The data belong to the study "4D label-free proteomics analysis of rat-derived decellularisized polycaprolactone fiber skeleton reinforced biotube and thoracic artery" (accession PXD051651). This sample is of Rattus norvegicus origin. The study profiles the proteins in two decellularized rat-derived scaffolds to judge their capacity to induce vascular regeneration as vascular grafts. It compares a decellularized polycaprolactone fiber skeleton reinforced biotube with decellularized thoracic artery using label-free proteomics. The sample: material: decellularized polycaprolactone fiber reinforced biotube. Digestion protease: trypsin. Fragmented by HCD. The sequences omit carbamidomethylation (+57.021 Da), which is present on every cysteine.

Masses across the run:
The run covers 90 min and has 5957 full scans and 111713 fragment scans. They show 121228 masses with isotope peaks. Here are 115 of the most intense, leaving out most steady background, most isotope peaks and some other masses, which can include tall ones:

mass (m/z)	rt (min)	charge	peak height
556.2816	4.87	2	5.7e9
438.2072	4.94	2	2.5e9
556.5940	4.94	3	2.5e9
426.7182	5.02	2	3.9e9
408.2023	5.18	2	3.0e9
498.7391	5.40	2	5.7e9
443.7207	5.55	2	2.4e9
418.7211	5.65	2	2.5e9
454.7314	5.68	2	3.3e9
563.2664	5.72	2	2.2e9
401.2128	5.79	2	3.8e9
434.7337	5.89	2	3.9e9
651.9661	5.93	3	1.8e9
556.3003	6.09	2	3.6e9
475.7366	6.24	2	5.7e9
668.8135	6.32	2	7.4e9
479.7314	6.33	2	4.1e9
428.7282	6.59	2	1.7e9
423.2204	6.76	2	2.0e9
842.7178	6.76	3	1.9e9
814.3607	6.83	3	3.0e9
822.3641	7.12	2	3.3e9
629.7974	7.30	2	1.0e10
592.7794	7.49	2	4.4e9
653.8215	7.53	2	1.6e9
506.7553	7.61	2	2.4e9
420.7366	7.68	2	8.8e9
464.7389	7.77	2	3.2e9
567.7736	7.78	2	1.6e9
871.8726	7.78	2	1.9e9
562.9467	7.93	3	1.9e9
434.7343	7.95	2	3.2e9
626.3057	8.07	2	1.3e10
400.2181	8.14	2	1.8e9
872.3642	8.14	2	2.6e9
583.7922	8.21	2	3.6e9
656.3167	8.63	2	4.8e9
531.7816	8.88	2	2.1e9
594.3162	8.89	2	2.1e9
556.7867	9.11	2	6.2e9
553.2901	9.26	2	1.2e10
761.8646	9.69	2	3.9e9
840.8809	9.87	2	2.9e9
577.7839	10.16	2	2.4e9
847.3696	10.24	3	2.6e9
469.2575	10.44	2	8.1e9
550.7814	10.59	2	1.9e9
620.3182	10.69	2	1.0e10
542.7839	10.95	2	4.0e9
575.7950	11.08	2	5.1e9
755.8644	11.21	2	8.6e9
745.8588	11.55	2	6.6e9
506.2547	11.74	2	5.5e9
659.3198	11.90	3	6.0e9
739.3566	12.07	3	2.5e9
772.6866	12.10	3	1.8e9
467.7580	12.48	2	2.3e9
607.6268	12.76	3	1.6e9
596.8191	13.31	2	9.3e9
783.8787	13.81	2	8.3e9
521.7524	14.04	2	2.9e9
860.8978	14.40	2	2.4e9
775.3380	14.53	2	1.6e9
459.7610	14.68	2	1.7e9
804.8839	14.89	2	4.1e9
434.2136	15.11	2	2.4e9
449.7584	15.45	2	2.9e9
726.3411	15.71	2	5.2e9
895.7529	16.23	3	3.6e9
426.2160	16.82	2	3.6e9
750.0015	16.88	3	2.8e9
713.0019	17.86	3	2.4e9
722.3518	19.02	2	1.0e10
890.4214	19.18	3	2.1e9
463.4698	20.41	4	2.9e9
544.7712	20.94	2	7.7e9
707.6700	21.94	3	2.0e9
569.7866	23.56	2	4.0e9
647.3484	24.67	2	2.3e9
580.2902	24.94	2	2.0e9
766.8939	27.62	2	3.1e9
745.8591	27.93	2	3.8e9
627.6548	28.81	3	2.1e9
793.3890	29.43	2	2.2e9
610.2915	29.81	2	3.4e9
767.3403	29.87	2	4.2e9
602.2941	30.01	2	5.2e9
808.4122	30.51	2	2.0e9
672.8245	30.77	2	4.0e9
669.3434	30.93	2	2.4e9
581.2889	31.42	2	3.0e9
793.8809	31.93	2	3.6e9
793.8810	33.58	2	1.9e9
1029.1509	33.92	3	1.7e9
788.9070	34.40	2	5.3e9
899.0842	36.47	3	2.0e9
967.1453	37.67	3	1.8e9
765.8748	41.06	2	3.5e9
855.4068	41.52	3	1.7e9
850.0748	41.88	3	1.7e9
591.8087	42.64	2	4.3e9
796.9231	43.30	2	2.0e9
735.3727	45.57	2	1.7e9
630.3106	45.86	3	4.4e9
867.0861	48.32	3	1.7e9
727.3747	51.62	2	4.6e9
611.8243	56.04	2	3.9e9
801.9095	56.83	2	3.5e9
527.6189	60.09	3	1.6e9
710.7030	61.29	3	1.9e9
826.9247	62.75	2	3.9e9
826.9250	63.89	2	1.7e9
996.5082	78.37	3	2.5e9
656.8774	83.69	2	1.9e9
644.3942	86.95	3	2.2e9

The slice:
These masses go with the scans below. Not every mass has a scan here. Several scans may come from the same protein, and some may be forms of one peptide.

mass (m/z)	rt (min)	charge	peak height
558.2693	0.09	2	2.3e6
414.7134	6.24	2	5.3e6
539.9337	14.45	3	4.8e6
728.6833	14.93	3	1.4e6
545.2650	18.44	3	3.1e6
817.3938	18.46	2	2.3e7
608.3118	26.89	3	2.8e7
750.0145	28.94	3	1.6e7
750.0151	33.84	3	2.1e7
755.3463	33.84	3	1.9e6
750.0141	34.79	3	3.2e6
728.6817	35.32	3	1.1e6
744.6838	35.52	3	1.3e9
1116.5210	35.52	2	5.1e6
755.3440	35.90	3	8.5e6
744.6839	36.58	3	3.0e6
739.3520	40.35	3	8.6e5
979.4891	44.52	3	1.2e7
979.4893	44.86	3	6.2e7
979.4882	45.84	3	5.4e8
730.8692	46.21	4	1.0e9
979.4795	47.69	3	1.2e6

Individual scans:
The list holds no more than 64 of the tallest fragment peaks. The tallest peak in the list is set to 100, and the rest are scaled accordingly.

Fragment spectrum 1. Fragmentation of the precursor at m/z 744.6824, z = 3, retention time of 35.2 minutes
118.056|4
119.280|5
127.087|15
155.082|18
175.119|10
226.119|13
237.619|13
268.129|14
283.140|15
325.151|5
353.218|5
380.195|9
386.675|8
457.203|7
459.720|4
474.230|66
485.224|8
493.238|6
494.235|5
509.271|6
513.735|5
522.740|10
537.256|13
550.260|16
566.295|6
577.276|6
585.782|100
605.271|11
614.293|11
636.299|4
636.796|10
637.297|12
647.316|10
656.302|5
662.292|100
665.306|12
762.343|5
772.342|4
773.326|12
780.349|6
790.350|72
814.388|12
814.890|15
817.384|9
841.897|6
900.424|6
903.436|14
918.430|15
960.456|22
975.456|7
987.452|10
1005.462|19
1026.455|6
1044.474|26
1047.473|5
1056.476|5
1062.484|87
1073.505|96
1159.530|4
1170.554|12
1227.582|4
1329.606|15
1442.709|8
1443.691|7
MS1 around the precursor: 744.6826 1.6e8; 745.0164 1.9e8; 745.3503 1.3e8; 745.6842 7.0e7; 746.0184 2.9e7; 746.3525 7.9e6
Assigned peaks:
  175.119 y1
  474.230 y4
  237.619 y4^2+
  605.271 y5
  662.292 y6
  790.350 y7
  903.436 y8
  960.456 y9
  1073.505 y10
  537.256 y10^2+
  1170.554 y11
  585.782 y11^2+
  1227.582 y12
  614.293 y12^2+
  841.897 y17^2+
  975.456 y20^2+
  155.082 b2
  226.119 b3
  283.140 b4
  380.195 b5
  493.238 b6
  550.260 b7
  647.316 b8
  817.384 b10
  918.430 b11
  1005.462 b12
  1062.484 b13
  1159.530 b14
  1329.606 b16
  457.203 y4-NH3
  772.342 y7-H2O
  773.326 y7-NH3
  386.675 y7-H2O^2+
  1056.476 y10-NH3
  900.424 b11-H2O
  987.452 b12-H2O
  1044.474 b13-H2O
  127.087 a2
  268.129 int. GPP[+15.9949]
  325.151 int. GPP[+15.9949]G
  509.271 int. PP[+15.9949]GLQ
  566.295 int. PP[+15.9949]GLQG
Ranked matches:
1. GPAGPP[+15.9949]GPP[+15.9949]GTSGPP[+15.9949]GLQGMP[+15.9949]GER | 0.60
2. PGAGPP[+15.9949]GPP[+15.9949]GTSGPP[+15.9949]GLQGMP[+15.9949]GER | 0.10
The peaks leave doubt about the order of one residue pair.
Protein: Collagen alpha-1(III) chain (Col3a1, P13941), if the peptide is right

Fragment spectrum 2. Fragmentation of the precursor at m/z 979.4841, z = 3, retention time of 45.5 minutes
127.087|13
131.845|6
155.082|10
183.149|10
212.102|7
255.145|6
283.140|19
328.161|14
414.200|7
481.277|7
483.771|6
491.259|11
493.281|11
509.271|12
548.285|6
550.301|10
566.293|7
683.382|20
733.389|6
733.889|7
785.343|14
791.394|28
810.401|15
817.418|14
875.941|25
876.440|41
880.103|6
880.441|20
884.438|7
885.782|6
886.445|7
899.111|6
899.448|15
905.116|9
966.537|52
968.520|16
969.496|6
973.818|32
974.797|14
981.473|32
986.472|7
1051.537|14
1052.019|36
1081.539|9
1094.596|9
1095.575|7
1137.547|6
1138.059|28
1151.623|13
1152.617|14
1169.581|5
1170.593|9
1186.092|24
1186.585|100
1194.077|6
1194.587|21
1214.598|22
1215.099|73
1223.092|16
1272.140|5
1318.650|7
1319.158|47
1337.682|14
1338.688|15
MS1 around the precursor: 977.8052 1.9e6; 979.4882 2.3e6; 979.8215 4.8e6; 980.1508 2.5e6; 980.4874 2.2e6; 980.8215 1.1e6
Assigned peaks:
  683.382 y7
  966.537 y10
  483.771 y10^2+
  1094.596 y12
  1151.623 y13
  1337.682 y15
  733.389 y16^2+
  875.941 y19^2+
  1137.547 y25^2+
  1186.092 y26^2+
  1214.598 y27^2+
  155.082 b2
  283.140 b4
  509.271 b6
  566.293 b7
  1186.585 b14
  255.145 y2-NH3
  1318.650 y29-H2O^2+
  1319.158 y29-NH3^2+
  491.259 b6-H2O
  548.285 b7-H2O
  791.394 b18-H2O^2+
  127.087 a2
  481.277 a6
  973.818 precursor-NH3^3+
  414.200 int. P[+15.9949]GDK
  733.889 y16^2+ M+1
  876.440 y19^2+ M+1
  1152.617 y13 M+1
  1338.688 y15 M+1
Ranked matches:
1. GPAGP[+15.9949]IGPP[+15.9949]GPAGQP[+15.9949]GDKGEGGAP[+15.9949]GLP[+15.9949]GIAGPR | 0.25
2. GPAGP[+15.9949]IGPPGP[+15.9949]AGQP[+15.9949]GDKGEGGAP[+15.9949]GLP[+15.9949]GIAGPR | 0.05
3. GPAGP[+15.9949]IGPP[+15.9949]GPAGQP[+15.9949]GDKGEGGAP[+15.9949]GLPGIAGP[+15.9949]R | 0.05
Same sequence; the site is what is uncertain.
Protein: Collagen alpha-1(III) chain (Col3a1, P13941), if the peptide is right

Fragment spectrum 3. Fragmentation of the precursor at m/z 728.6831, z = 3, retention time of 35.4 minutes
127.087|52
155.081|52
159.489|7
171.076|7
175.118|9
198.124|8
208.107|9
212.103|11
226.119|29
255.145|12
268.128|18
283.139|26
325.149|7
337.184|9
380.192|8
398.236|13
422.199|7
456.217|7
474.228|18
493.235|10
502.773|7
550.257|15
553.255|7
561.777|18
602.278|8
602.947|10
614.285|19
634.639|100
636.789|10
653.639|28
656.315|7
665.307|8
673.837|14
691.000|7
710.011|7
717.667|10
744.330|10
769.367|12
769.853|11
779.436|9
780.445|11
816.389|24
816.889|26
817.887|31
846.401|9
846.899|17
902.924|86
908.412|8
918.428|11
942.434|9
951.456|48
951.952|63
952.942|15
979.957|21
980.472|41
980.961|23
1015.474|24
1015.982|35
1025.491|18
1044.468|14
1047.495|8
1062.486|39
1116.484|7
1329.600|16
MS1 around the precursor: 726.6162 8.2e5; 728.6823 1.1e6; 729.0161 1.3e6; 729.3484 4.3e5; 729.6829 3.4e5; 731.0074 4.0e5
Assigned peaks:
  175.118 y1
  769.367 y16^2+
  817.887 y17^2+
  846.401 y18^2+
  902.924 y19^2+
  951.456 y20^2+
  979.957 y21^2+
  1015.474 y22^2+
  155.081 b2
  226.119 b3
  283.139 b4
  380.192 b5
  493.235 b6
  550.257 b7
  942.434 y20-H2O^2+
  208.107 b3-H2O
  127.087 a2
  198.124 a3
  255.145 a4
  268.128 int. GPP[+15.9949]
  325.149 int. GPP[+15.9949]G
  422.199 int. P[+15.9949]GPPG
  846.899 y18^2+ M+1
  951.952 y20^2+ M+1
  1015.982 y22^2+ M+1
Ranked matches:
1. GPAGPP[+15.9949]GPPGTSGPPGLQGMPGER | 0.40
Protein: Collagen alpha-1(III) chain (Col3a1, P13941), if the peptide is right

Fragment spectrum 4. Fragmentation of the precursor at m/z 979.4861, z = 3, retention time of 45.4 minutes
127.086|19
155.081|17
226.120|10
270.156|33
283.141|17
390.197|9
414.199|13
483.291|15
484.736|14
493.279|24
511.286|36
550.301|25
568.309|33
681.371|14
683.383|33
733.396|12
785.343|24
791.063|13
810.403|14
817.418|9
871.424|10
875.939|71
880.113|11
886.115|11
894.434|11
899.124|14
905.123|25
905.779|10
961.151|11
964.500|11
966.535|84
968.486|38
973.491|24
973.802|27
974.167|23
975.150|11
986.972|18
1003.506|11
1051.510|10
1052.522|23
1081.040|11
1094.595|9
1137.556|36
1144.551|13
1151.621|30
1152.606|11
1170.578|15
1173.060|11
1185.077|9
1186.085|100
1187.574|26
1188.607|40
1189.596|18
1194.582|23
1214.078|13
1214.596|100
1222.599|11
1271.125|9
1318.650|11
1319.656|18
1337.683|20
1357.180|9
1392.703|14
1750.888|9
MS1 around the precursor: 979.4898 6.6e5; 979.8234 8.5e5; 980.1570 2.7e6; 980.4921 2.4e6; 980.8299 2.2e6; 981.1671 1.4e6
Assigned peaks:
  683.383 y7
  966.535 y10
  1094.595 y12
  1151.621 y13
  1337.683 y15
  733.396 y16^2+
  1750.888 y19
  875.939 y19^2+
  968.486 y21^2+
  1052.522 y23^2+
  1081.040 y24^2+
  1137.556 y25^2+
  1186.085 y26^2+
  1214.596 y27^2+
  1271.125 y28^2+
  155.081 b2
  226.120 b3
  283.141 b4
  1319.656 y15-H2O
  810.403 y18-H2O^2+
  1318.650 y29-H2O^2+
  127.086 a2
  973.491 precursor-H2O^3+
  973.802 precursor-NH3^3+
  414.199 int. P[+15.9949]GDK
Ranked matches:
1. GPAGP[+15.9949]IGPP[+15.9949]GPAGQP[+15.9949]GDKGEGGAP[+15.9949]GLP[+15.9949]GIAGPR | 0.25
2. GPAGPIGP[+15.9949]P[+15.9949]GPAGQP[+15.9949]GDKGEGGAP[+15.9949]GLP[+15.9949]GIAGPR | 0.10
Same sequence; the site is what is uncertain.
Protein: Collagen alpha-1(III) chain (Col3a1, P13941), if the peptide is right

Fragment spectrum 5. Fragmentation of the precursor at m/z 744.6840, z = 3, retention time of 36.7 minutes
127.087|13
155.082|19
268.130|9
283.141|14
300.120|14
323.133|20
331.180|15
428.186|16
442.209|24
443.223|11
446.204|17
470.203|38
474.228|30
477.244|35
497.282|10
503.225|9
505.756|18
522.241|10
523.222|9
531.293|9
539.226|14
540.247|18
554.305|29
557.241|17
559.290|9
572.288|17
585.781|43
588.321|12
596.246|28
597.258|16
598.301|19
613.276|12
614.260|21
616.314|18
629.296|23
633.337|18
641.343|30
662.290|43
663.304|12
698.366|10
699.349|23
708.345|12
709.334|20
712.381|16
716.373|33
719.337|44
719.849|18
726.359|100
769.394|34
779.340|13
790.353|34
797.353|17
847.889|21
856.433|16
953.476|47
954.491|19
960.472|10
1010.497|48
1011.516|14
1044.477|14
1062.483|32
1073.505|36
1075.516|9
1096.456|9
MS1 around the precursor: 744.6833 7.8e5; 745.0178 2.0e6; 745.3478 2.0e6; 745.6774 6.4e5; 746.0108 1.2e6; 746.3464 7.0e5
Assigned peaks:
  474.228 y4
  662.290 y6
  790.353 y7
  960.472 y9
  1073.505 y10
  585.781 y11^2+
  708.345 y14^2+
  155.082 b2
  283.141 b4
  1062.483 b13
  323.133 y6-NH3^2+
  443.223 y8-H2O^2+
  629.296 b8-H2O
  1044.477 b13-H2O
  127.087 a2
  268.130 int. GPP[+15.9949]
  300.120 int. P[+15.9949]GE
Ranked matches:
1. GPAGPP[+15.9949]GPP[+15.9949]GTSGPP[+15.9949]GLQGMP[+15.9949]GER | 0.30
Protein: Collagen alpha-1(III) chain (Col3a1, P13941), if the peptide is right

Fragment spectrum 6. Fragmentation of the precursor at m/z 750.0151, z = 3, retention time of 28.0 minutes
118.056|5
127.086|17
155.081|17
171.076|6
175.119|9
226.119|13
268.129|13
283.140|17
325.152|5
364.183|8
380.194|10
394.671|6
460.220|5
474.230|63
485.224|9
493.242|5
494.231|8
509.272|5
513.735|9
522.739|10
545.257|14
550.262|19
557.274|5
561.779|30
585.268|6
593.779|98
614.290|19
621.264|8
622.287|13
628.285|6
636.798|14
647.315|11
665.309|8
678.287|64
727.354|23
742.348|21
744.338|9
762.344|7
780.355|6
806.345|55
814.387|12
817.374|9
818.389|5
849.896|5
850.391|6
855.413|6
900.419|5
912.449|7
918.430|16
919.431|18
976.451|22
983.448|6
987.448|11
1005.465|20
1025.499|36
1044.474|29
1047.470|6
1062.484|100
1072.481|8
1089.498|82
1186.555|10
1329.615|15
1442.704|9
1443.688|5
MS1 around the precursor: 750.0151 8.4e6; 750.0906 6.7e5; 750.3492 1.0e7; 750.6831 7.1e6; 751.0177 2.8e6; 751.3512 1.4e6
Assigned peaks:
  175.119 y1
  474.230 y4
  621.264 y5
  678.287 y6
  806.345 y7
  919.431 y8
  460.220 y8^2+
  976.451 y9
  1089.498 y10
  545.257 y10^2+
  1186.555 y11
  593.779 y11^2+
  622.287 y12^2+
  849.896 y17^2+
  983.448 y20^2+
  155.081 b2
  226.119 b3
  283.140 b4
  380.194 b5
  493.242 b6
  550.262 b7
  647.315 b8
  918.430 b11
  1005.465 b12
  1062.484 b13
  1329.615 b16
  1442.704 b17
  614.290 y6-CH4SO
  394.671 y7-H2O^2+
  912.449 y9-CH4SO
  1025.499 y10-CH4SO
  1072.481 y10-NH3
  561.779 y11-CH4SO^2+
  585.268 y11-NH3^2+
  742.348 b9-H2O
  900.419 b11-H2O
  987.448 b12-H2O
  1044.474 b13-H2O
  127.086 a2
  744.338 precursor-NH3^3+
  171.076 int. P[+15.9949]G
  268.129 int. GPP[+15.9949]
  325.152 int. GPP[+15.9949]G
  509.272 int. PP[+15.9949]GLQ
  850.391 y17^2+ M+1
Ranked matches:
1. GPAGPP[+15.9949]GPP[+15.9949]GTSGPP[+15.9949]GLQGM[+15.9949]P[+15.9949]GER | 0.70
Protein: Collagen alpha-1(III) chain (Col3a1, P13941), if the peptide is right

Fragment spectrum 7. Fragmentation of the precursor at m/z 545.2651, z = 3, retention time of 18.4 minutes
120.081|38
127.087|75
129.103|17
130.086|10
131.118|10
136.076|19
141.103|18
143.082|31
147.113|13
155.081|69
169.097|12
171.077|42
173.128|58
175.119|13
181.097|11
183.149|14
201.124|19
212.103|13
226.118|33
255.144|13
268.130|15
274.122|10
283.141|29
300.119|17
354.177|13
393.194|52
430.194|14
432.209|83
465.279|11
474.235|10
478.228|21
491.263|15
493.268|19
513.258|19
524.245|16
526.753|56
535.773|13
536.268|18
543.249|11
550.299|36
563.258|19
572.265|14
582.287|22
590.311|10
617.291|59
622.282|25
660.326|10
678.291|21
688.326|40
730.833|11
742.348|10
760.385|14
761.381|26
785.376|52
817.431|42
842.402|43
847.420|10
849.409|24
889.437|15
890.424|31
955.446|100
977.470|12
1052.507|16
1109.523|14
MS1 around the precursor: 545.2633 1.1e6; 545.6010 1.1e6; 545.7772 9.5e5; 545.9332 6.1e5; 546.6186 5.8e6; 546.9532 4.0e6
Assigned peaks: no assignments
Ranked matches: unknown

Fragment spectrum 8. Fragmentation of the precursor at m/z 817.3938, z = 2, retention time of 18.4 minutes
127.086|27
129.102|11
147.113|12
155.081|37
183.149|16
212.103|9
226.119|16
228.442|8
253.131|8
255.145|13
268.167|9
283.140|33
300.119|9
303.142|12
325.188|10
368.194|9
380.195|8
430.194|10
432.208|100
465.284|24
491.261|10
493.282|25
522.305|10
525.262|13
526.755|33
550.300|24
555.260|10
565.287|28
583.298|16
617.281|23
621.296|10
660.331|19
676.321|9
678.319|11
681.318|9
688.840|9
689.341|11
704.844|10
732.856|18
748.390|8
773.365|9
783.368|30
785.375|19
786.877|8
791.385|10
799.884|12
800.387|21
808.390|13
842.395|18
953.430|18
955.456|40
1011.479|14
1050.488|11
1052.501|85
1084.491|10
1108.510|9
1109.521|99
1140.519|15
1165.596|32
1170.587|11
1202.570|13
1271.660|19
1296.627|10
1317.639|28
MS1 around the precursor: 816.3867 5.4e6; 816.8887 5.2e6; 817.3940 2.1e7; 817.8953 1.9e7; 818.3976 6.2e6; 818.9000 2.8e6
Assigned peaks: no assignments
Ranked matches: unassigned

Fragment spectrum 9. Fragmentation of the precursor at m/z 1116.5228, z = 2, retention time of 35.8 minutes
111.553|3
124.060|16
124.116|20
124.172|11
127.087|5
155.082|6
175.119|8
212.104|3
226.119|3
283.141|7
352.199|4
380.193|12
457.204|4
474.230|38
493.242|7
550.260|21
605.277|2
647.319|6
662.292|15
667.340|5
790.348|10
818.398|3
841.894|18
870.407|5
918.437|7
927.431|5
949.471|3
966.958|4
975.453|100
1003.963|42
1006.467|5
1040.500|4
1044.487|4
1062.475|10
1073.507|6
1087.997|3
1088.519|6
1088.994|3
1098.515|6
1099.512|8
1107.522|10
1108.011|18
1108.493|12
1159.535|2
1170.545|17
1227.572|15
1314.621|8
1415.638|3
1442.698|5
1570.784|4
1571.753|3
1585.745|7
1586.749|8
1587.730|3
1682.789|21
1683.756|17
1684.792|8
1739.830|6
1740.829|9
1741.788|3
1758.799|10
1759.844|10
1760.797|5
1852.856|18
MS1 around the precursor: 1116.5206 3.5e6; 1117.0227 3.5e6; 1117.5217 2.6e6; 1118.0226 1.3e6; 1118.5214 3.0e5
Assigned peaks:
  175.119 y1
  474.230 y4
  605.277 y5
  662.292 y6
  790.348 y7
  1073.507 y10
  1170.545 y11
  1227.572 y12
  1314.621 y13
  1415.638 y14
  1585.745 y16
  1682.789 y17
  841.894 y17^2+
  1739.830 y18
  870.407 y18^2+
  1852.856 y19
  975.453 y20^2+
  1003.963 y21^2+
  1087.997 y23^2+
  155.082 b2
  226.119 b3
  283.141 b4
  380.193 b5
  493.242 b6
  550.260 b7
  647.319 b8
  918.437 b11
  1062.475 b13
  1159.535 b14
  1442.698 b17
  1758.799 b20
  457.204 y4-NH3
  966.958 y20-NH3^2+
  1044.487 b13-H2O
  1740.829 b20-H2O
  1741.788 b20-NH3
  127.087 a2
  352.199 a5
  1107.522 precursor-H2O^2+
  1108.011 precursor-NH3^2+
  1586.749 y16 M+1
Ranked matches:
1. GPAGPP[+15.9949]GPP[+15.9949]GTSGPP[+15.9949]GLQGMP[+15.9949]GER | 0.75
Protein: Collagen alpha-1(III) chain (Col3a1, P13941), if the peptide is right

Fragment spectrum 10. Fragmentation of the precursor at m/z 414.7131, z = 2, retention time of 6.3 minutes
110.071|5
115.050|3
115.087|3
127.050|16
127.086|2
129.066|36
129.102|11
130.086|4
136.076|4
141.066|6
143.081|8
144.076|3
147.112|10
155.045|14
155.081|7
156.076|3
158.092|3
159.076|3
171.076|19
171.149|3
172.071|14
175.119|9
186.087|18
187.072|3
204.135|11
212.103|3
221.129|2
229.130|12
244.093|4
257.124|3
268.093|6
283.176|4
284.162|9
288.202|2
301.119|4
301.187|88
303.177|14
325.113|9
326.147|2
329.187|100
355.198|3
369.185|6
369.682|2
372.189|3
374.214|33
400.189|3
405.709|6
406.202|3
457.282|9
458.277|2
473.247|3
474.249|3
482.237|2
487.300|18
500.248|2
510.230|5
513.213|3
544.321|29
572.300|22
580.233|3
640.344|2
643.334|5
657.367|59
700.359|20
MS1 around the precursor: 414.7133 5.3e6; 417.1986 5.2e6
Assigned peaks:
  147.112 y1
  204.135 y2
  301.187 y3
  457.282 y5
  572.300 y6
  643.334 y7
  700.359 y8
  129.066 b2
  186.087 b3
  257.124 b4
  129.102 y1-H2O
  130.086 y1-NH3
  283.176 y3-H2O
  284.162 y3-NH3
  510.230 b7-H2O
  158.092 a3
  229.130 a4
  405.709 precursor-H2O^2+
  406.202 precursor-NH3^2+
  244.093 int. GAD
Ranked matches:
1. GAGADGVPGK | 0.99
Protein: Collagen alpha-1(III) chain (Col3a1, P13941)

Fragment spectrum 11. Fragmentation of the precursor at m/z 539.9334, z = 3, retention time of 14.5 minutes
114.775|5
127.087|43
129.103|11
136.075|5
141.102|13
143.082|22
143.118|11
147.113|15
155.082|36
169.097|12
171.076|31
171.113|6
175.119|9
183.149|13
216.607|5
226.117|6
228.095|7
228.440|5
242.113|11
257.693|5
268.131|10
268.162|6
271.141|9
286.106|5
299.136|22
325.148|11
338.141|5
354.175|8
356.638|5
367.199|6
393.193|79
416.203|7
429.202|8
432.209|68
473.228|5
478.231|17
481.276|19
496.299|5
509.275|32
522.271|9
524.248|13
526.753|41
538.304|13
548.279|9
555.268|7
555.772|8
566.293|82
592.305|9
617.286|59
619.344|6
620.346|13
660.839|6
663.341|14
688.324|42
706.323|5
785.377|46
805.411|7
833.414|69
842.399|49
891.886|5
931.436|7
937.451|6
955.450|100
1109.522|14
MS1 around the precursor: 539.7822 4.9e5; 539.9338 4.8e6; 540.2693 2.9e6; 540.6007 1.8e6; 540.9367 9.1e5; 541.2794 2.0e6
Assigned peaks:
  147.113 y1
  432.209 y4
  216.607 y4^2+
  617.286 y6
  688.324 y7
  785.377 y8
  393.193 y8^2+
  842.399 y9
  955.450 y10
  478.231 y10^2+
  526.753 y11^2+
  1109.522 y12
  555.268 y12^2+
  171.076 b2
  242.113 b3
  299.136 b4
  509.275 b6
  566.293 b7
  663.341 b8
  833.414 b10
  129.103 y1-H2O
  548.279 b7-H2O
  143.082 a2
  271.141 a4
  481.276 a6
  127.087 int. GP-CO
  141.102 int. PA-CO
  143.118 int. IG-CO
  155.082 int. GP
  169.097 int. PA
  171.113 int. IG
  226.117 int. AGP
  268.131 int. GPP[+15.9949]
  325.148 int. GPP[+15.9949]G
  354.175 int. PAGQ
  524.248 int. P[+15.9949]GPAGQ
  555.772 y12^2+ M+1
Ranked matches:
1. GP[+15.9949]AGPIGPP[+15.9949]GPAGQP[+15.9949]GDK | 0.70
Protein: Collagen alpha-1(III) chain (Col3a1, P13941), if the peptide is right

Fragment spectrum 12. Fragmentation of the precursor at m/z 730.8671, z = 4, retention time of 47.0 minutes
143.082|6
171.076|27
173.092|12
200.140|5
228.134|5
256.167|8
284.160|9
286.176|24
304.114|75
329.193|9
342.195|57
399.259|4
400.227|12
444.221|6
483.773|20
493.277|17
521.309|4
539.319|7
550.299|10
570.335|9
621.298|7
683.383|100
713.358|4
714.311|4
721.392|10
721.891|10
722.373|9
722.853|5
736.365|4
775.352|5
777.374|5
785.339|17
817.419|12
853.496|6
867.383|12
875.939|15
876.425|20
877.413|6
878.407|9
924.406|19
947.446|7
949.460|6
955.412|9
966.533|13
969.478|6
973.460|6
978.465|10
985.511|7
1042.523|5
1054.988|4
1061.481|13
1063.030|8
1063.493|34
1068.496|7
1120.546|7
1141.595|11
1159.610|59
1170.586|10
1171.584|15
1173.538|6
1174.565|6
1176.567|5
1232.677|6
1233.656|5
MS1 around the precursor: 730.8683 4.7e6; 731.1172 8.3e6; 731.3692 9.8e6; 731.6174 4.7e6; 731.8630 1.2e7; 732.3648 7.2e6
Assigned peaks:
  329.193 y3
  400.227 y4
  570.335 y6
  683.383 y7
  342.195 y7^2+
  853.496 y9
  966.533 y10
  483.773 y10^2+
  875.939 y19^2+
  493.277 b6
  550.299 b7
  817.419 b10
  985.511 b12
  1042.523 b13
  1170.586 b14
  876.425 b20-H2O^2+
  284.160 int. P[+15.9949]GL
Ranked matches:
1. GPAGPIGPP[+15.9949]GPAGQP[+15.9949]GDKGEGGAP[+15.9949]GLP[+15.9949]GIAGPR | 0.35
Protein: Collagen alpha-1(III) chain (Col3a1, P13941), if the peptide is right

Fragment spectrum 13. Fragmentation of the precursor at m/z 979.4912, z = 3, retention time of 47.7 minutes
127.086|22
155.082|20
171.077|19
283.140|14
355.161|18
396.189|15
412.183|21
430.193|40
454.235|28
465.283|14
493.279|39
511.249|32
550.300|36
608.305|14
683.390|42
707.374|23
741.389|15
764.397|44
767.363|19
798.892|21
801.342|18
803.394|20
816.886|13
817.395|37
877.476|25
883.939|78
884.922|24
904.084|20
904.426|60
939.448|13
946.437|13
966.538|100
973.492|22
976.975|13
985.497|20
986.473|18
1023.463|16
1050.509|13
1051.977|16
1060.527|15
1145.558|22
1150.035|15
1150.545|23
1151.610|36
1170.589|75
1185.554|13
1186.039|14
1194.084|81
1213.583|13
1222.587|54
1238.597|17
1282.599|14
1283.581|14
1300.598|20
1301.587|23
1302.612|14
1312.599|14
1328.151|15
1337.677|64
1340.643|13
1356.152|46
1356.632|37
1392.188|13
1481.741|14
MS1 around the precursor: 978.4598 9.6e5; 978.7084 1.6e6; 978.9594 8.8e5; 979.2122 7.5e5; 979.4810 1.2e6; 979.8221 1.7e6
Assigned peaks:
  683.390 y7
  966.538 y10
  1151.610 y13
  1337.677 y15
  1060.527 y23^2+
  1145.558 y25^2+
  1194.084 y26^2+
  1222.587 y27^2+
  1356.152 y30^2+
  155.082 b2
  283.140 b4
  493.279 b6
  550.300 b7
  1356.632 b16
  1185.554 y26-NH3^2+
  1213.583 y27-H2O^2+
  1282.599 b15-NH3
  884.922 b20-NH3^2+
  976.975 b23-H2O^2+
  127.086 a2
  465.283 a6
  973.492 precursor-H2O^3+
  171.077 int. P[+15.9949]G
  355.161 int. P[+15.9949]GP[+15.9949]A
  412.183 int. P[+15.9949]GP[+15.9949]AG
  430.193 int. DKGE
Ranked matches:
1. GPAGPIGPP[+15.9949]GP[+15.9949]AGQP[+15.9949]GDKGEGGAP[+15.9949]GLP[+15.9949]GIAGPR | 0.30
Protein: Collagen alpha-1(III) chain (Col3a1, P13941), if the peptide is right

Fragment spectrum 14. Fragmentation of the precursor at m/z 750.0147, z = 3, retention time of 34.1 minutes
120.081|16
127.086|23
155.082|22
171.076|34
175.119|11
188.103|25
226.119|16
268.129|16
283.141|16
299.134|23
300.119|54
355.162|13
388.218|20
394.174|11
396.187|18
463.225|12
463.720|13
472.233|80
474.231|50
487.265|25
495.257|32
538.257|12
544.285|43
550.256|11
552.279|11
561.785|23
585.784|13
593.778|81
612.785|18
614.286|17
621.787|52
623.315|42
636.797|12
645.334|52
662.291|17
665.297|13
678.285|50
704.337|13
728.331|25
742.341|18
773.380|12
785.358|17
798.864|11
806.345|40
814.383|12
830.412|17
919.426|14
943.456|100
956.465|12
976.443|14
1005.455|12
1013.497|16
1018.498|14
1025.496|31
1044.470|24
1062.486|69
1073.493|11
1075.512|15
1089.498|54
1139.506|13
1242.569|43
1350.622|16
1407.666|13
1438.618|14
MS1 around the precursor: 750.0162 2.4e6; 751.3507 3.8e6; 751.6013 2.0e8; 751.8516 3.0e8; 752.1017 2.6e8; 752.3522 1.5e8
Assigned peaks:
  175.119 y1
  474.231 y4
  678.285 y6
  806.345 y7
  919.426 y8
  976.443 y9
  1089.498 y10
  593.778 y11^2+
  155.082 b2
  226.119 b3
  283.141 b4
  550.256 b7
  1005.455 b12
  1062.486 b13
  614.286 y6-CH4SO
  1025.496 y10-CH4SO
  742.341 b9-H2O
  1044.470 b13-H2O
  127.086 a2
  268.129 int. GPP[+15.9949]
  300.119 int. P[+15.9949]GE
  355.162 int. SGPP[+15.9949]
Ranked matches:
1. GPAGPP[+15.9949]GPP[+15.9949]GTSGPP[+15.9949]GLQGM[+15.9949]P[+15.9949]GER | 0.50
2. GPAGP[+15.9949]PGPP[+15.9949]GTSGPP[+15.9949]GLQGM[+15.9949]P[+15.9949]GER | 0.10
Same sequence; the site is what is uncertain.
Protein: Collagen alpha-1(III) chain (Col3a1, P13941), if the peptide is right

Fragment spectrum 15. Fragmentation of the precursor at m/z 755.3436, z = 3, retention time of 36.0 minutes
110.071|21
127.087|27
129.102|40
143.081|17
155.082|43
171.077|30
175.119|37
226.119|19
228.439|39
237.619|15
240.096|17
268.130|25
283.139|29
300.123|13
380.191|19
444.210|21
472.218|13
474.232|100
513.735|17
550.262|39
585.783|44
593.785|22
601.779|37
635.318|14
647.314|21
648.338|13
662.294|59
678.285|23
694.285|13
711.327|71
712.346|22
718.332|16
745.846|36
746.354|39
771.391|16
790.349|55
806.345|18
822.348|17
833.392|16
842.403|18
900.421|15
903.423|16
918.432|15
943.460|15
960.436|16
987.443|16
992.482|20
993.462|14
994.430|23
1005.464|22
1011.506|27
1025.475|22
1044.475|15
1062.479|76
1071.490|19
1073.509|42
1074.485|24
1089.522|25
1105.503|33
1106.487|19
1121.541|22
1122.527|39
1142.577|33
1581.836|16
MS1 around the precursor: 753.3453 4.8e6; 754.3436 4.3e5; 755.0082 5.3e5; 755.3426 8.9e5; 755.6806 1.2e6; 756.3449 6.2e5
Assigned peaks:
  175.119 y1
  474.232 y4
  237.619 y4^2+
  678.285 y6
  806.345 y7
  601.779 y11^2+
  155.082 b2
  226.119 b3
  283.139 b4
  380.191 b5
  550.262 b7
  647.314 b8
  918.432 b11
  1005.464 b12
  1062.479 b13
  1071.490 y10-H2O
  900.421 b11-H2O
  987.443 b12-H2O
  1044.475 b13-H2O
  127.087 a2
  268.130 int. GPP[+15.9949]
Ranked matches:
1. GPAGPP[+15.9949]GPP[+15.9949]GTSGP[+15.9949]P[+15.9949]GLQGM[+15.9949]P[+15.9949]GER | 0.65
Protein: Collagen alpha-1(III) chain (Col3a1, P13941), if the peptide is right

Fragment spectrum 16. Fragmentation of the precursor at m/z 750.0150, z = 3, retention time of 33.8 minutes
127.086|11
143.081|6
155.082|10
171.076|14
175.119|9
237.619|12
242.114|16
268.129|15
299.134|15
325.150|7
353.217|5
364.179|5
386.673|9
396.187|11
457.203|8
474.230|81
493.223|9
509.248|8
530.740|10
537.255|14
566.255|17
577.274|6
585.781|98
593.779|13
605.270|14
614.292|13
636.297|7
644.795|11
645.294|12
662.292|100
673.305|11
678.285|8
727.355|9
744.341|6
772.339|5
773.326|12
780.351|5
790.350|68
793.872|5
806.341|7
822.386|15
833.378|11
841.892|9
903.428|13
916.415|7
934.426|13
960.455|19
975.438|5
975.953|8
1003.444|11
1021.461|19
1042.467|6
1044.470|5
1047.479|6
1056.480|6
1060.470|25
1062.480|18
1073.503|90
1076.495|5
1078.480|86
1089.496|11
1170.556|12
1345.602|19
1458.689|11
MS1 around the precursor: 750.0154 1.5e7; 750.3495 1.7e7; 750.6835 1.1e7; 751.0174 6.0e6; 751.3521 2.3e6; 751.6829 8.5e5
Assigned peaks:
  175.119 y1
  474.230 y4
  237.619 y4^2+
  605.270 y5
  662.292 y6
  790.350 y7
  903.428 y8
  960.455 y9
  1073.503 y10
  537.255 y10^2+
  1170.556 y11
  585.781 y11^2+
  614.292 y12^2+
  841.892 y17^2+
  171.076 b2
  242.114 b3
  299.134 b4
  396.187 b5
  566.255 b7
  833.378 b10
  934.426 b11
  1021.461 b12
  1078.480 b13
  1345.602 b16
  1458.689 b17
  457.203 y4-NH3
  772.339 y7-H2O
  773.326 y7-NH3
  386.673 y7-H2O^2+
  1056.480 y10-NH3
  645.294 b8-H2O
  916.415 b11-H2O
  1003.444 b12-H2O
  1060.470 b13-H2O
  143.081 a2
  744.341 precursor-NH3^3+
  127.086 int. GP-CO
  155.082 int. GP
  268.129 int. GPP[+15.9949]
  325.150 int. GPP[+15.9949]G
Ranked matches:
1. GP[+15.9949]AGPP[+15.9949]GPP[+15.9949]GTSGPP[+15.9949]GLQGMP[+15.9949]GER | 0.70
Protein: Collagen alpha-1(III) chain (Col3a1, P13941), if the peptide is right

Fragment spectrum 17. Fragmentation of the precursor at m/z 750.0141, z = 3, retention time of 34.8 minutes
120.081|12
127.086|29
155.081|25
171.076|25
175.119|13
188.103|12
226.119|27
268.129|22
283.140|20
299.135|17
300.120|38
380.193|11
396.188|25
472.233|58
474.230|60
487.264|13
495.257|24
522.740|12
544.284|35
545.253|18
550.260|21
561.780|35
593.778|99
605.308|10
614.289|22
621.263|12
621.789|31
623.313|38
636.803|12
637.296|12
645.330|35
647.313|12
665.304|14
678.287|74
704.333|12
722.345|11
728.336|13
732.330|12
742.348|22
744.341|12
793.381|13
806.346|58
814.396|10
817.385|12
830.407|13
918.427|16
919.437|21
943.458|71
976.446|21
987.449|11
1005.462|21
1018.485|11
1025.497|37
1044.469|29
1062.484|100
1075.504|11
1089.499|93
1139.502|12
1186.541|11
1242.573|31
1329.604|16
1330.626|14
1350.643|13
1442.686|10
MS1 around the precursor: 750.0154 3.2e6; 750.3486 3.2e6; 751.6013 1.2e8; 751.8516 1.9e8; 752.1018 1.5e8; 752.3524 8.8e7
Assigned peaks:
  175.119 y1
  474.230 y4
  621.263 y5
  678.287 y6
  806.346 y7
  919.437 y8
  976.446 y9
  1089.499 y10
  545.253 y10^2+
  1186.541 y11
  593.778 y11^2+
  155.081 b2
  226.119 b3
  283.140 b4
  380.193 b5
  550.260 b7
  647.313 b8
  817.385 b10
  918.427 b11
  1005.462 b12
  1062.484 b13
  1329.604 b16
  1442.686 b17
  614.289 y6-CH4SO
  1025.497 y10-CH4SO
  561.780 y11-CH4SO^2+
  742.348 b9-H2O
  987.449 b12-H2O
  1044.469 b13-H2O
  127.086 a2
  744.341 precursor-NH3^3+
  171.076 int. P[+15.9949]G
  268.129 int. GPP[+15.9949]
  300.120 int. P[+15.9949]GE
Ranked matches:
1. GPAGPP[+15.9949]GPP[+15.9949]GTSGPP[+15.9949]GLQGM[+15.9949]P[+15.9949]GER | 0.65
Protein: Collagen alpha-1(III) chain (Col3a1, P13941), if the peptide is right

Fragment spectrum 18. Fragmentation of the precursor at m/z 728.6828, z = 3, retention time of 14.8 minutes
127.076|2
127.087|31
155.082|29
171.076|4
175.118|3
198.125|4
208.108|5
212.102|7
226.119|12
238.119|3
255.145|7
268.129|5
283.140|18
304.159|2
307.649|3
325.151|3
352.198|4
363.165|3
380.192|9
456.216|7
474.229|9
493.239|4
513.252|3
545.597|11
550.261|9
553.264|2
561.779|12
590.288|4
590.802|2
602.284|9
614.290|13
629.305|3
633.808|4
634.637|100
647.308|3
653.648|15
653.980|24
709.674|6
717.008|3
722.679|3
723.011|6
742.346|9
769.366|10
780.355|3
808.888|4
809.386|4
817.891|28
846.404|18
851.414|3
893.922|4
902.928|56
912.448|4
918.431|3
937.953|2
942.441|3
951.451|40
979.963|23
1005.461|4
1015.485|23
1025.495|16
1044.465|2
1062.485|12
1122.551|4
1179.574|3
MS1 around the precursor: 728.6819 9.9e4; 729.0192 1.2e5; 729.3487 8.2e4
Assigned peaks:
  175.118 y1
  304.159 y2
  769.366 y16^2+
  817.891 y17^2+
  846.404 y18^2+
  902.928 y19^2+
  951.451 y20^2+
  979.963 y21^2+
  653.648 y21^3+
  1015.485 y22^2+
  709.674 y23^3+
  155.082 b2
  226.119 b3
  283.140 b4
  380.192 b5
  493.239 b6
  550.261 b7
  647.308 b8
  808.888 y17-H2O^2+
  809.386 y17-NH3^2+
  893.922 y19-H2O^2+
  942.441 y20-H2O^2+
  208.108 b3-H2O
  629.305 b8-H2O
  127.087 a2
  198.125 a3
  255.145 a4
  352.198 a5
  722.679 precursor-H2O^3+
  723.011 precursor-NH3^3+
  171.076 int. P[+15.9949]G
  268.129 int. GPP[+15.9949]
  325.151 int. GPP[+15.9949]G
  653.980 y21^3+ M+1
Ranked matches:
1. GPAGPP[+15.9949]GPPGTSGPPGLQGMPGER | 0.40
Protein: Collagen alpha-1(III) chain (Col3a1, P13941), if the peptide is right

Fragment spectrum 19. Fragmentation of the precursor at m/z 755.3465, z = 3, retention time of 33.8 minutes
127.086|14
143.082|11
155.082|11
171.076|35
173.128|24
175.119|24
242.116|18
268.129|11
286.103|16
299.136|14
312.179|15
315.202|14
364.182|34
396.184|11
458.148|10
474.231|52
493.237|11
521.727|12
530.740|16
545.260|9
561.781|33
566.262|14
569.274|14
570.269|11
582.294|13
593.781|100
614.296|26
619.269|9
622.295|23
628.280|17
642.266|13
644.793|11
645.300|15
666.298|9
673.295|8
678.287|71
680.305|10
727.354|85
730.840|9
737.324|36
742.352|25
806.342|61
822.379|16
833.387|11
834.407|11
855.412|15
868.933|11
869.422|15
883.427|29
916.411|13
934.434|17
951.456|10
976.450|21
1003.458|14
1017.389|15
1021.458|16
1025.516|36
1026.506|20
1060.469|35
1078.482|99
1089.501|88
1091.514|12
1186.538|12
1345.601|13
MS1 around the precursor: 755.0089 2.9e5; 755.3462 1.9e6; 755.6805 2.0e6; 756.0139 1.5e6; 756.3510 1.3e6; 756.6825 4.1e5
Assigned peaks:
  175.119 y1
  474.231 y4
  678.287 y6
  806.342 y7
  976.450 y9
  1089.501 y10
  545.260 y10^2+
  1186.538 y11
  593.781 y11^2+
  622.295 y12^2+
  171.076 b2
  242.116 b3
  299.136 b4
  396.184 b5
  566.262 b7
  833.387 b10
  934.434 b11
  1021.458 b12
  1078.482 b13
  1345.601 b16
  742.352 y7-CH4SO
  561.781 y11-CH4SO^2+
  645.300 b8-H2O
  916.411 b11-H2O
  1003.458 b12-H2O
  1060.469 b13-H2O
  143.082 a2
  127.086 int. GP-CO
  155.082 int. GP
  268.129 int. GPP[+15.9949]
Ranked matches:
1. GP[+15.9949]AGPP[+15.9949]GPP[+15.9949]GTSGPP[+15.9949]GLQGM[+15.9949]P[+15.9949]GER | 0.70
Protein: Collagen alpha-1(III) chain (Col3a1, P13941), if the peptide is right

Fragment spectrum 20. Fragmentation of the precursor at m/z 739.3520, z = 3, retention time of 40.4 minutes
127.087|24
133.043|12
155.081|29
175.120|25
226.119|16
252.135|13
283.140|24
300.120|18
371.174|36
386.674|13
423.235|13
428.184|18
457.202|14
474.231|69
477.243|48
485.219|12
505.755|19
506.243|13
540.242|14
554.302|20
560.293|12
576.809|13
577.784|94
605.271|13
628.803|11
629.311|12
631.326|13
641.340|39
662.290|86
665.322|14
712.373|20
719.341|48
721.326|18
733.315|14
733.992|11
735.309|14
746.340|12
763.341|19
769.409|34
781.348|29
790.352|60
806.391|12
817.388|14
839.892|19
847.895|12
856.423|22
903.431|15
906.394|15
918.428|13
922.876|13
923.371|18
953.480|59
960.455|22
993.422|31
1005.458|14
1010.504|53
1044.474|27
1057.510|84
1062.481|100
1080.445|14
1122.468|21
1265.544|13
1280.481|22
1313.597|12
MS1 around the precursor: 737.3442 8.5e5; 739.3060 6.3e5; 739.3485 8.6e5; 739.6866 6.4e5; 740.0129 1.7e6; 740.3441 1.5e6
Assigned peaks:
  175.120 y1
  474.231 y4
  605.271 y5
  662.290 y6
  790.352 y7
  903.431 y8
  960.455 y9
  1057.510 y10
  577.784 y11^2+
  155.081 b2
  226.119 b3
  283.140 b4
  817.388 b10
  918.428 b11
  1005.458 b12
  1062.481 b13
  1313.597 b16
  457.202 y4-NH3
  386.674 y7-H2O^2+
  629.311 b8-H2O
  1044.474 b13-H2O
  127.087 a2
  252.135 int. GPP
  300.120 int. P[+15.9949]GE
Ranked matches:
1. GPAGPP[+15.9949]GPP[+15.9949]GTSGPPGLQGMP[+15.9949]GER | 0.60
Protein: Collagen alpha-1(III) chain (Col3a1, P13941), if the peptide is right

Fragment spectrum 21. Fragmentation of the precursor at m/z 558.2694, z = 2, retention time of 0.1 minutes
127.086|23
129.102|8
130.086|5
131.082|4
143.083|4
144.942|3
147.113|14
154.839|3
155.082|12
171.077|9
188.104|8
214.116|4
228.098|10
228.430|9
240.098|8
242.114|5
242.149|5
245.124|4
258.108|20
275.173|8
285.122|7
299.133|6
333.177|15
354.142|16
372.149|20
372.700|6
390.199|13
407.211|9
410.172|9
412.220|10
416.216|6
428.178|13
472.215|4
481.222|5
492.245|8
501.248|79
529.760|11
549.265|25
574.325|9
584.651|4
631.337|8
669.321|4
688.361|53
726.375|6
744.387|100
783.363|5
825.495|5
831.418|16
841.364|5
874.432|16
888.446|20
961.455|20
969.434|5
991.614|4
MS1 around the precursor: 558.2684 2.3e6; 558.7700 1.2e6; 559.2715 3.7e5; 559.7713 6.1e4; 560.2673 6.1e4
Assigned peaks:
  147.113 y1
  333.177 y3
  574.325 y5
  631.337 y6
  744.387 y7
  372.700 y7^2+
  831.418 y8
  416.216 y8^2+
  888.446 y9
  501.248 y10^2+
  529.760 y11^2+
  228.098 b3
  285.122 b4
  372.149 b5
  783.363 b9
  969.434 b11
  129.102 y1-H2O
  130.086 y1-NH3
  726.375 y7-H2O
  407.211 y8-H2O^2+
  492.245 y10-H2O^2+
  354.142 b5-H2O
  549.265 precursor-H2O^2+
  143.083 int. GP[+15.9949]-CO
  171.077 int. GP[+15.9949]
  240.098 int. P[+15.9949]GS-H2O
  242.149 int. P[+15.9949]K
  258.108 int. P[+15.9949]GS
  412.220 int. P[+15.9949]GP[+15.9949]K
  428.178 int. P[+15.9949]GSP[+15.9949]G
Ranked matches:
1. GGP[+15.9949]GSP[+15.9949]GP[+15.9949]KGEK | 0.75
Protein: Collagen alpha-1(III) chain (Col3a1, P13941), if the peptide is right

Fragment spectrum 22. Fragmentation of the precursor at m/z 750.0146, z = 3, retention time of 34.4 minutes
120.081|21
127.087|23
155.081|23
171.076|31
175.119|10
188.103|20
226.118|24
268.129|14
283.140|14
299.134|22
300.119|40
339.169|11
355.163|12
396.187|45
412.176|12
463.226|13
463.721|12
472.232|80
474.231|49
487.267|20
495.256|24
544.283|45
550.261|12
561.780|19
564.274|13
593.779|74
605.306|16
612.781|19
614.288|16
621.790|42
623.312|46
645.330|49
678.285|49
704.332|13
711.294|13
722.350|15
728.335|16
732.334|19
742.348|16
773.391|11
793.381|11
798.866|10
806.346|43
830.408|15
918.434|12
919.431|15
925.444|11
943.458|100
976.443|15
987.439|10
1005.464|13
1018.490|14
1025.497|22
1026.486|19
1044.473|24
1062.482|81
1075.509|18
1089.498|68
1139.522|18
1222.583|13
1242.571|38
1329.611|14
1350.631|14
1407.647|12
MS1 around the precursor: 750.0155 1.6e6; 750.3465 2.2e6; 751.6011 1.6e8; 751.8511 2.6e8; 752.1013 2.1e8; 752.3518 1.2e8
Assigned peaks:
  175.119 y1
  474.231 y4
  678.285 y6
  806.346 y7
  919.431 y8
  976.443 y9
  1089.498 y10
  593.779 y11^2+
  155.081 b2
  226.118 b3
  283.140 b4
  550.261 b7
  918.434 b11
  1005.464 b12
  1062.482 b13
  1329.611 b16
  614.288 y6-CH4SO
  1025.497 y10-CH4SO
  561.780 y11-CH4SO^2+
  742.348 b9-H2O
  1044.473 b13-H2O
  127.087 a2
  268.129 int. GPP[+15.9949]
  300.119 int. P[+15.9949]GE
  355.163 int. SGPP[+15.9949]
Ranked matches:
1. GPAGPP[+15.9949]GPP[+15.9949]GTSGPP[+15.9949]GLQGM[+15.9949]P[+15.9949]GER | 0.60
2. GPAGP[+15.9949]PGPP[+15.9949]GTSGPP[+15.9949]GLQGM[+15.9949]P[+15.9949]GER | 0.05
Same sequence; the site is what is uncertain.
Protein: Collagen alpha-1(III) chain (Col3a1, P13941), if the peptide is right

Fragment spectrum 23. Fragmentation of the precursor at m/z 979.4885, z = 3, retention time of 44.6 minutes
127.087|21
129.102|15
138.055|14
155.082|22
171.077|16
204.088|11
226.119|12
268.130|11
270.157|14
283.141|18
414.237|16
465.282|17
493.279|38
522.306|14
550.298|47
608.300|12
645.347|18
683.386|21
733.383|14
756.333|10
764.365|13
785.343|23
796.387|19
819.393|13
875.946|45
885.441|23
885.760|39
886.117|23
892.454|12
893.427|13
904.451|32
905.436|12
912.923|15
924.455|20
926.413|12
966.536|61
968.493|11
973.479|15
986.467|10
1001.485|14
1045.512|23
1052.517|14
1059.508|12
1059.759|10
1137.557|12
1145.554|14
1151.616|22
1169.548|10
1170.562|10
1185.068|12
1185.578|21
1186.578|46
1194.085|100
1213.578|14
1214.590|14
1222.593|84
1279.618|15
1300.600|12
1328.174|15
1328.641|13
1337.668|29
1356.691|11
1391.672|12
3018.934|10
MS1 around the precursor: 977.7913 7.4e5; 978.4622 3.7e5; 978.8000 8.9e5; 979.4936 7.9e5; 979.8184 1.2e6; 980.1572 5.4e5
Assigned peaks:
  683.386 y7
  966.536 y10
  1151.616 y13
  1337.668 y15
  733.383 y16^2+
  875.946 y19^2+
  968.493 y21^2+
  1052.517 y23^2+
  1137.557 y25^2+
  1194.085 y26^2+
  1222.593 y27^2+
  904.451 y30^3+
  1391.672 y31^2+
  155.082 b2
  226.119 b3
  283.141 b4
  493.279 b6
  550.298 b7
  1001.485 b12
  1186.578 b14
  893.427 b20^2+
  1185.068 y26-H2O^2+
  1185.578 y26-NH3^2+
  1213.578 y27-H2O^2+
  645.347 b8-H2O
  1169.548 b14-NH3
  912.923 b21-H2O^2+
  127.087 a2
  465.282 a6
  522.306 a7
  973.479 precursor-H2O^3+
  171.077 int. GP[+15.9949]
  268.130 int. P[+15.9949]GP
Ranked matches:
1. GPAGPIGP[+15.9949]P[+15.9949]GPAGQP[+15.9949]GDKGEGGAP[+15.9949]GLP[+15.9949]GIAGPR | 0.35
Protein: Collagen alpha-1(III) chain (Col3a1, P13941), if the peptide is right

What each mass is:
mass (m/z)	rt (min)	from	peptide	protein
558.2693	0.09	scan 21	GGP[+15.9949]GSP[+15.9949]GP[+15.9949]KGEK (uncertain)	Col3a1, if the peptide is right
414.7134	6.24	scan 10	GAGADGVPGK	Col3a1
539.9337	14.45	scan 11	GP[+15.9949]AGPIGPP[+15.9949]GPAGQP[+15.9949]GDK (uncertain)	Col3a1, if the peptide is right
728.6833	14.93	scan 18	GPAGPP[+15.9949]GPPGTSGPPGLQGMPGER (only a guess)	Col3a1, if the peptide is right
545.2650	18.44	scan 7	unknown	-
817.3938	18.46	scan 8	unknown	-
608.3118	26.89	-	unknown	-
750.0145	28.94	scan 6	GPAGPP[+15.9949]GPP[+15.9949]GTSGPP[+15.9949]GLQGM[+15.9949]P[+15.9949]GER (uncertain)	Col3a1, if the peptide is right
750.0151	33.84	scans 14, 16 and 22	GP[+15.9949]AGPP[+15.9949]GPP[+15.9949]GTSGPP[+15.9949]GLQGMP[+15.9949]GER (uncertain)	Col3a1, if the peptide is right
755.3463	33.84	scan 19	GP[+15.9949]AGPP[+15.9949]GPP[+15.9949]GTSGPP[+15.9949]GLQGM[+15.9949]P[+15.9949]GER (uncertain)	Col3a1, if the peptide is right
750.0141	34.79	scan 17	GPAGPP[+15.9949]GPP[+15.9949]GTSGPP[+15.9949]GLQGM[+15.9949]P[+15.9949]GER (uncertain)	Col3a1, if the peptide is right
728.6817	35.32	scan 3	GPAGPP[+15.9949]GPPGTSGPPGLQGMPGER (only a guess)	Col3a1, if the peptide is right
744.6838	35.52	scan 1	GPAGPP[+15.9949]GPP[+15.9949]GTSGPP[+15.9949]GLQGMP[+15.9949]GER (uncertain)	Col3a1, if the peptide is right
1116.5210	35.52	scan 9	GPAGPP[+15.9949]GPP[+15.9949]GTSGPP[+15.9949]GLQGMP[+15.9949]GER (uncertain)	Col3a1, if the peptide is right
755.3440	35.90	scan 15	GPAGPP[+15.9949]GPP[+15.9949]GTSGP[+15.9949]P[+15.9949]GLQGM[+15.9949]P[+15.9949]GER (uncertain)	Col3a1, if the peptide is right
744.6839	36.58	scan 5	GPAGPP[+15.9949]GPP[+15.9949]GTSGPP[+15.9949]GLQGMP[+15.9949]GER (only a guess)	Col3a1, if the peptide is right
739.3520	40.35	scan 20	GPAGPP[+15.9949]GPP[+15.9949]GTSGPPGLQGMP[+15.9949]GER (uncertain)	Col3a1, if the peptide is right
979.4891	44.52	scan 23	GPAGPIGP[+15.9949]P[+15.9949]GPAGQP[+15.9949]GDKGEGGAP[+15.9949]GLP[+15.9949]GIAGPR (only a guess)	Col3a1, if the peptide is right
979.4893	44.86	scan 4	GPAGP[+15.9949]IGPP[+15.9949]GPAGQP[+15.9949]GDKGEGGAP[+15.9949]GLP[+15.9949]GIAGPR (only a guess)	Col3a1, if the peptide is right
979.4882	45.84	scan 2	GPAGP[+15.9949]IGPP[+15.9949]GPAGQP[+15.9949]GDKGEGGAP[+15.9949]GLP[+15.9949]GIAGPR (only a guess)	Col3a1, if the peptide is right
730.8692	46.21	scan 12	GPAGPIGPP[+15.9949]GPAGQP[+15.9949]GDKGEGGAP[+15.9949]GLP[+15.9949]GIAGPR (only a guess)	Col3a1, if the peptide is right
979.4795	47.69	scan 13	GPAGPIGPP[+15.9949]GP[+15.9949]AGQP[+15.9949]GDKGEGGAP[+15.9949]GLP[+15.9949]GIAGPR (only a guess)	Col3a1, if the peptide is right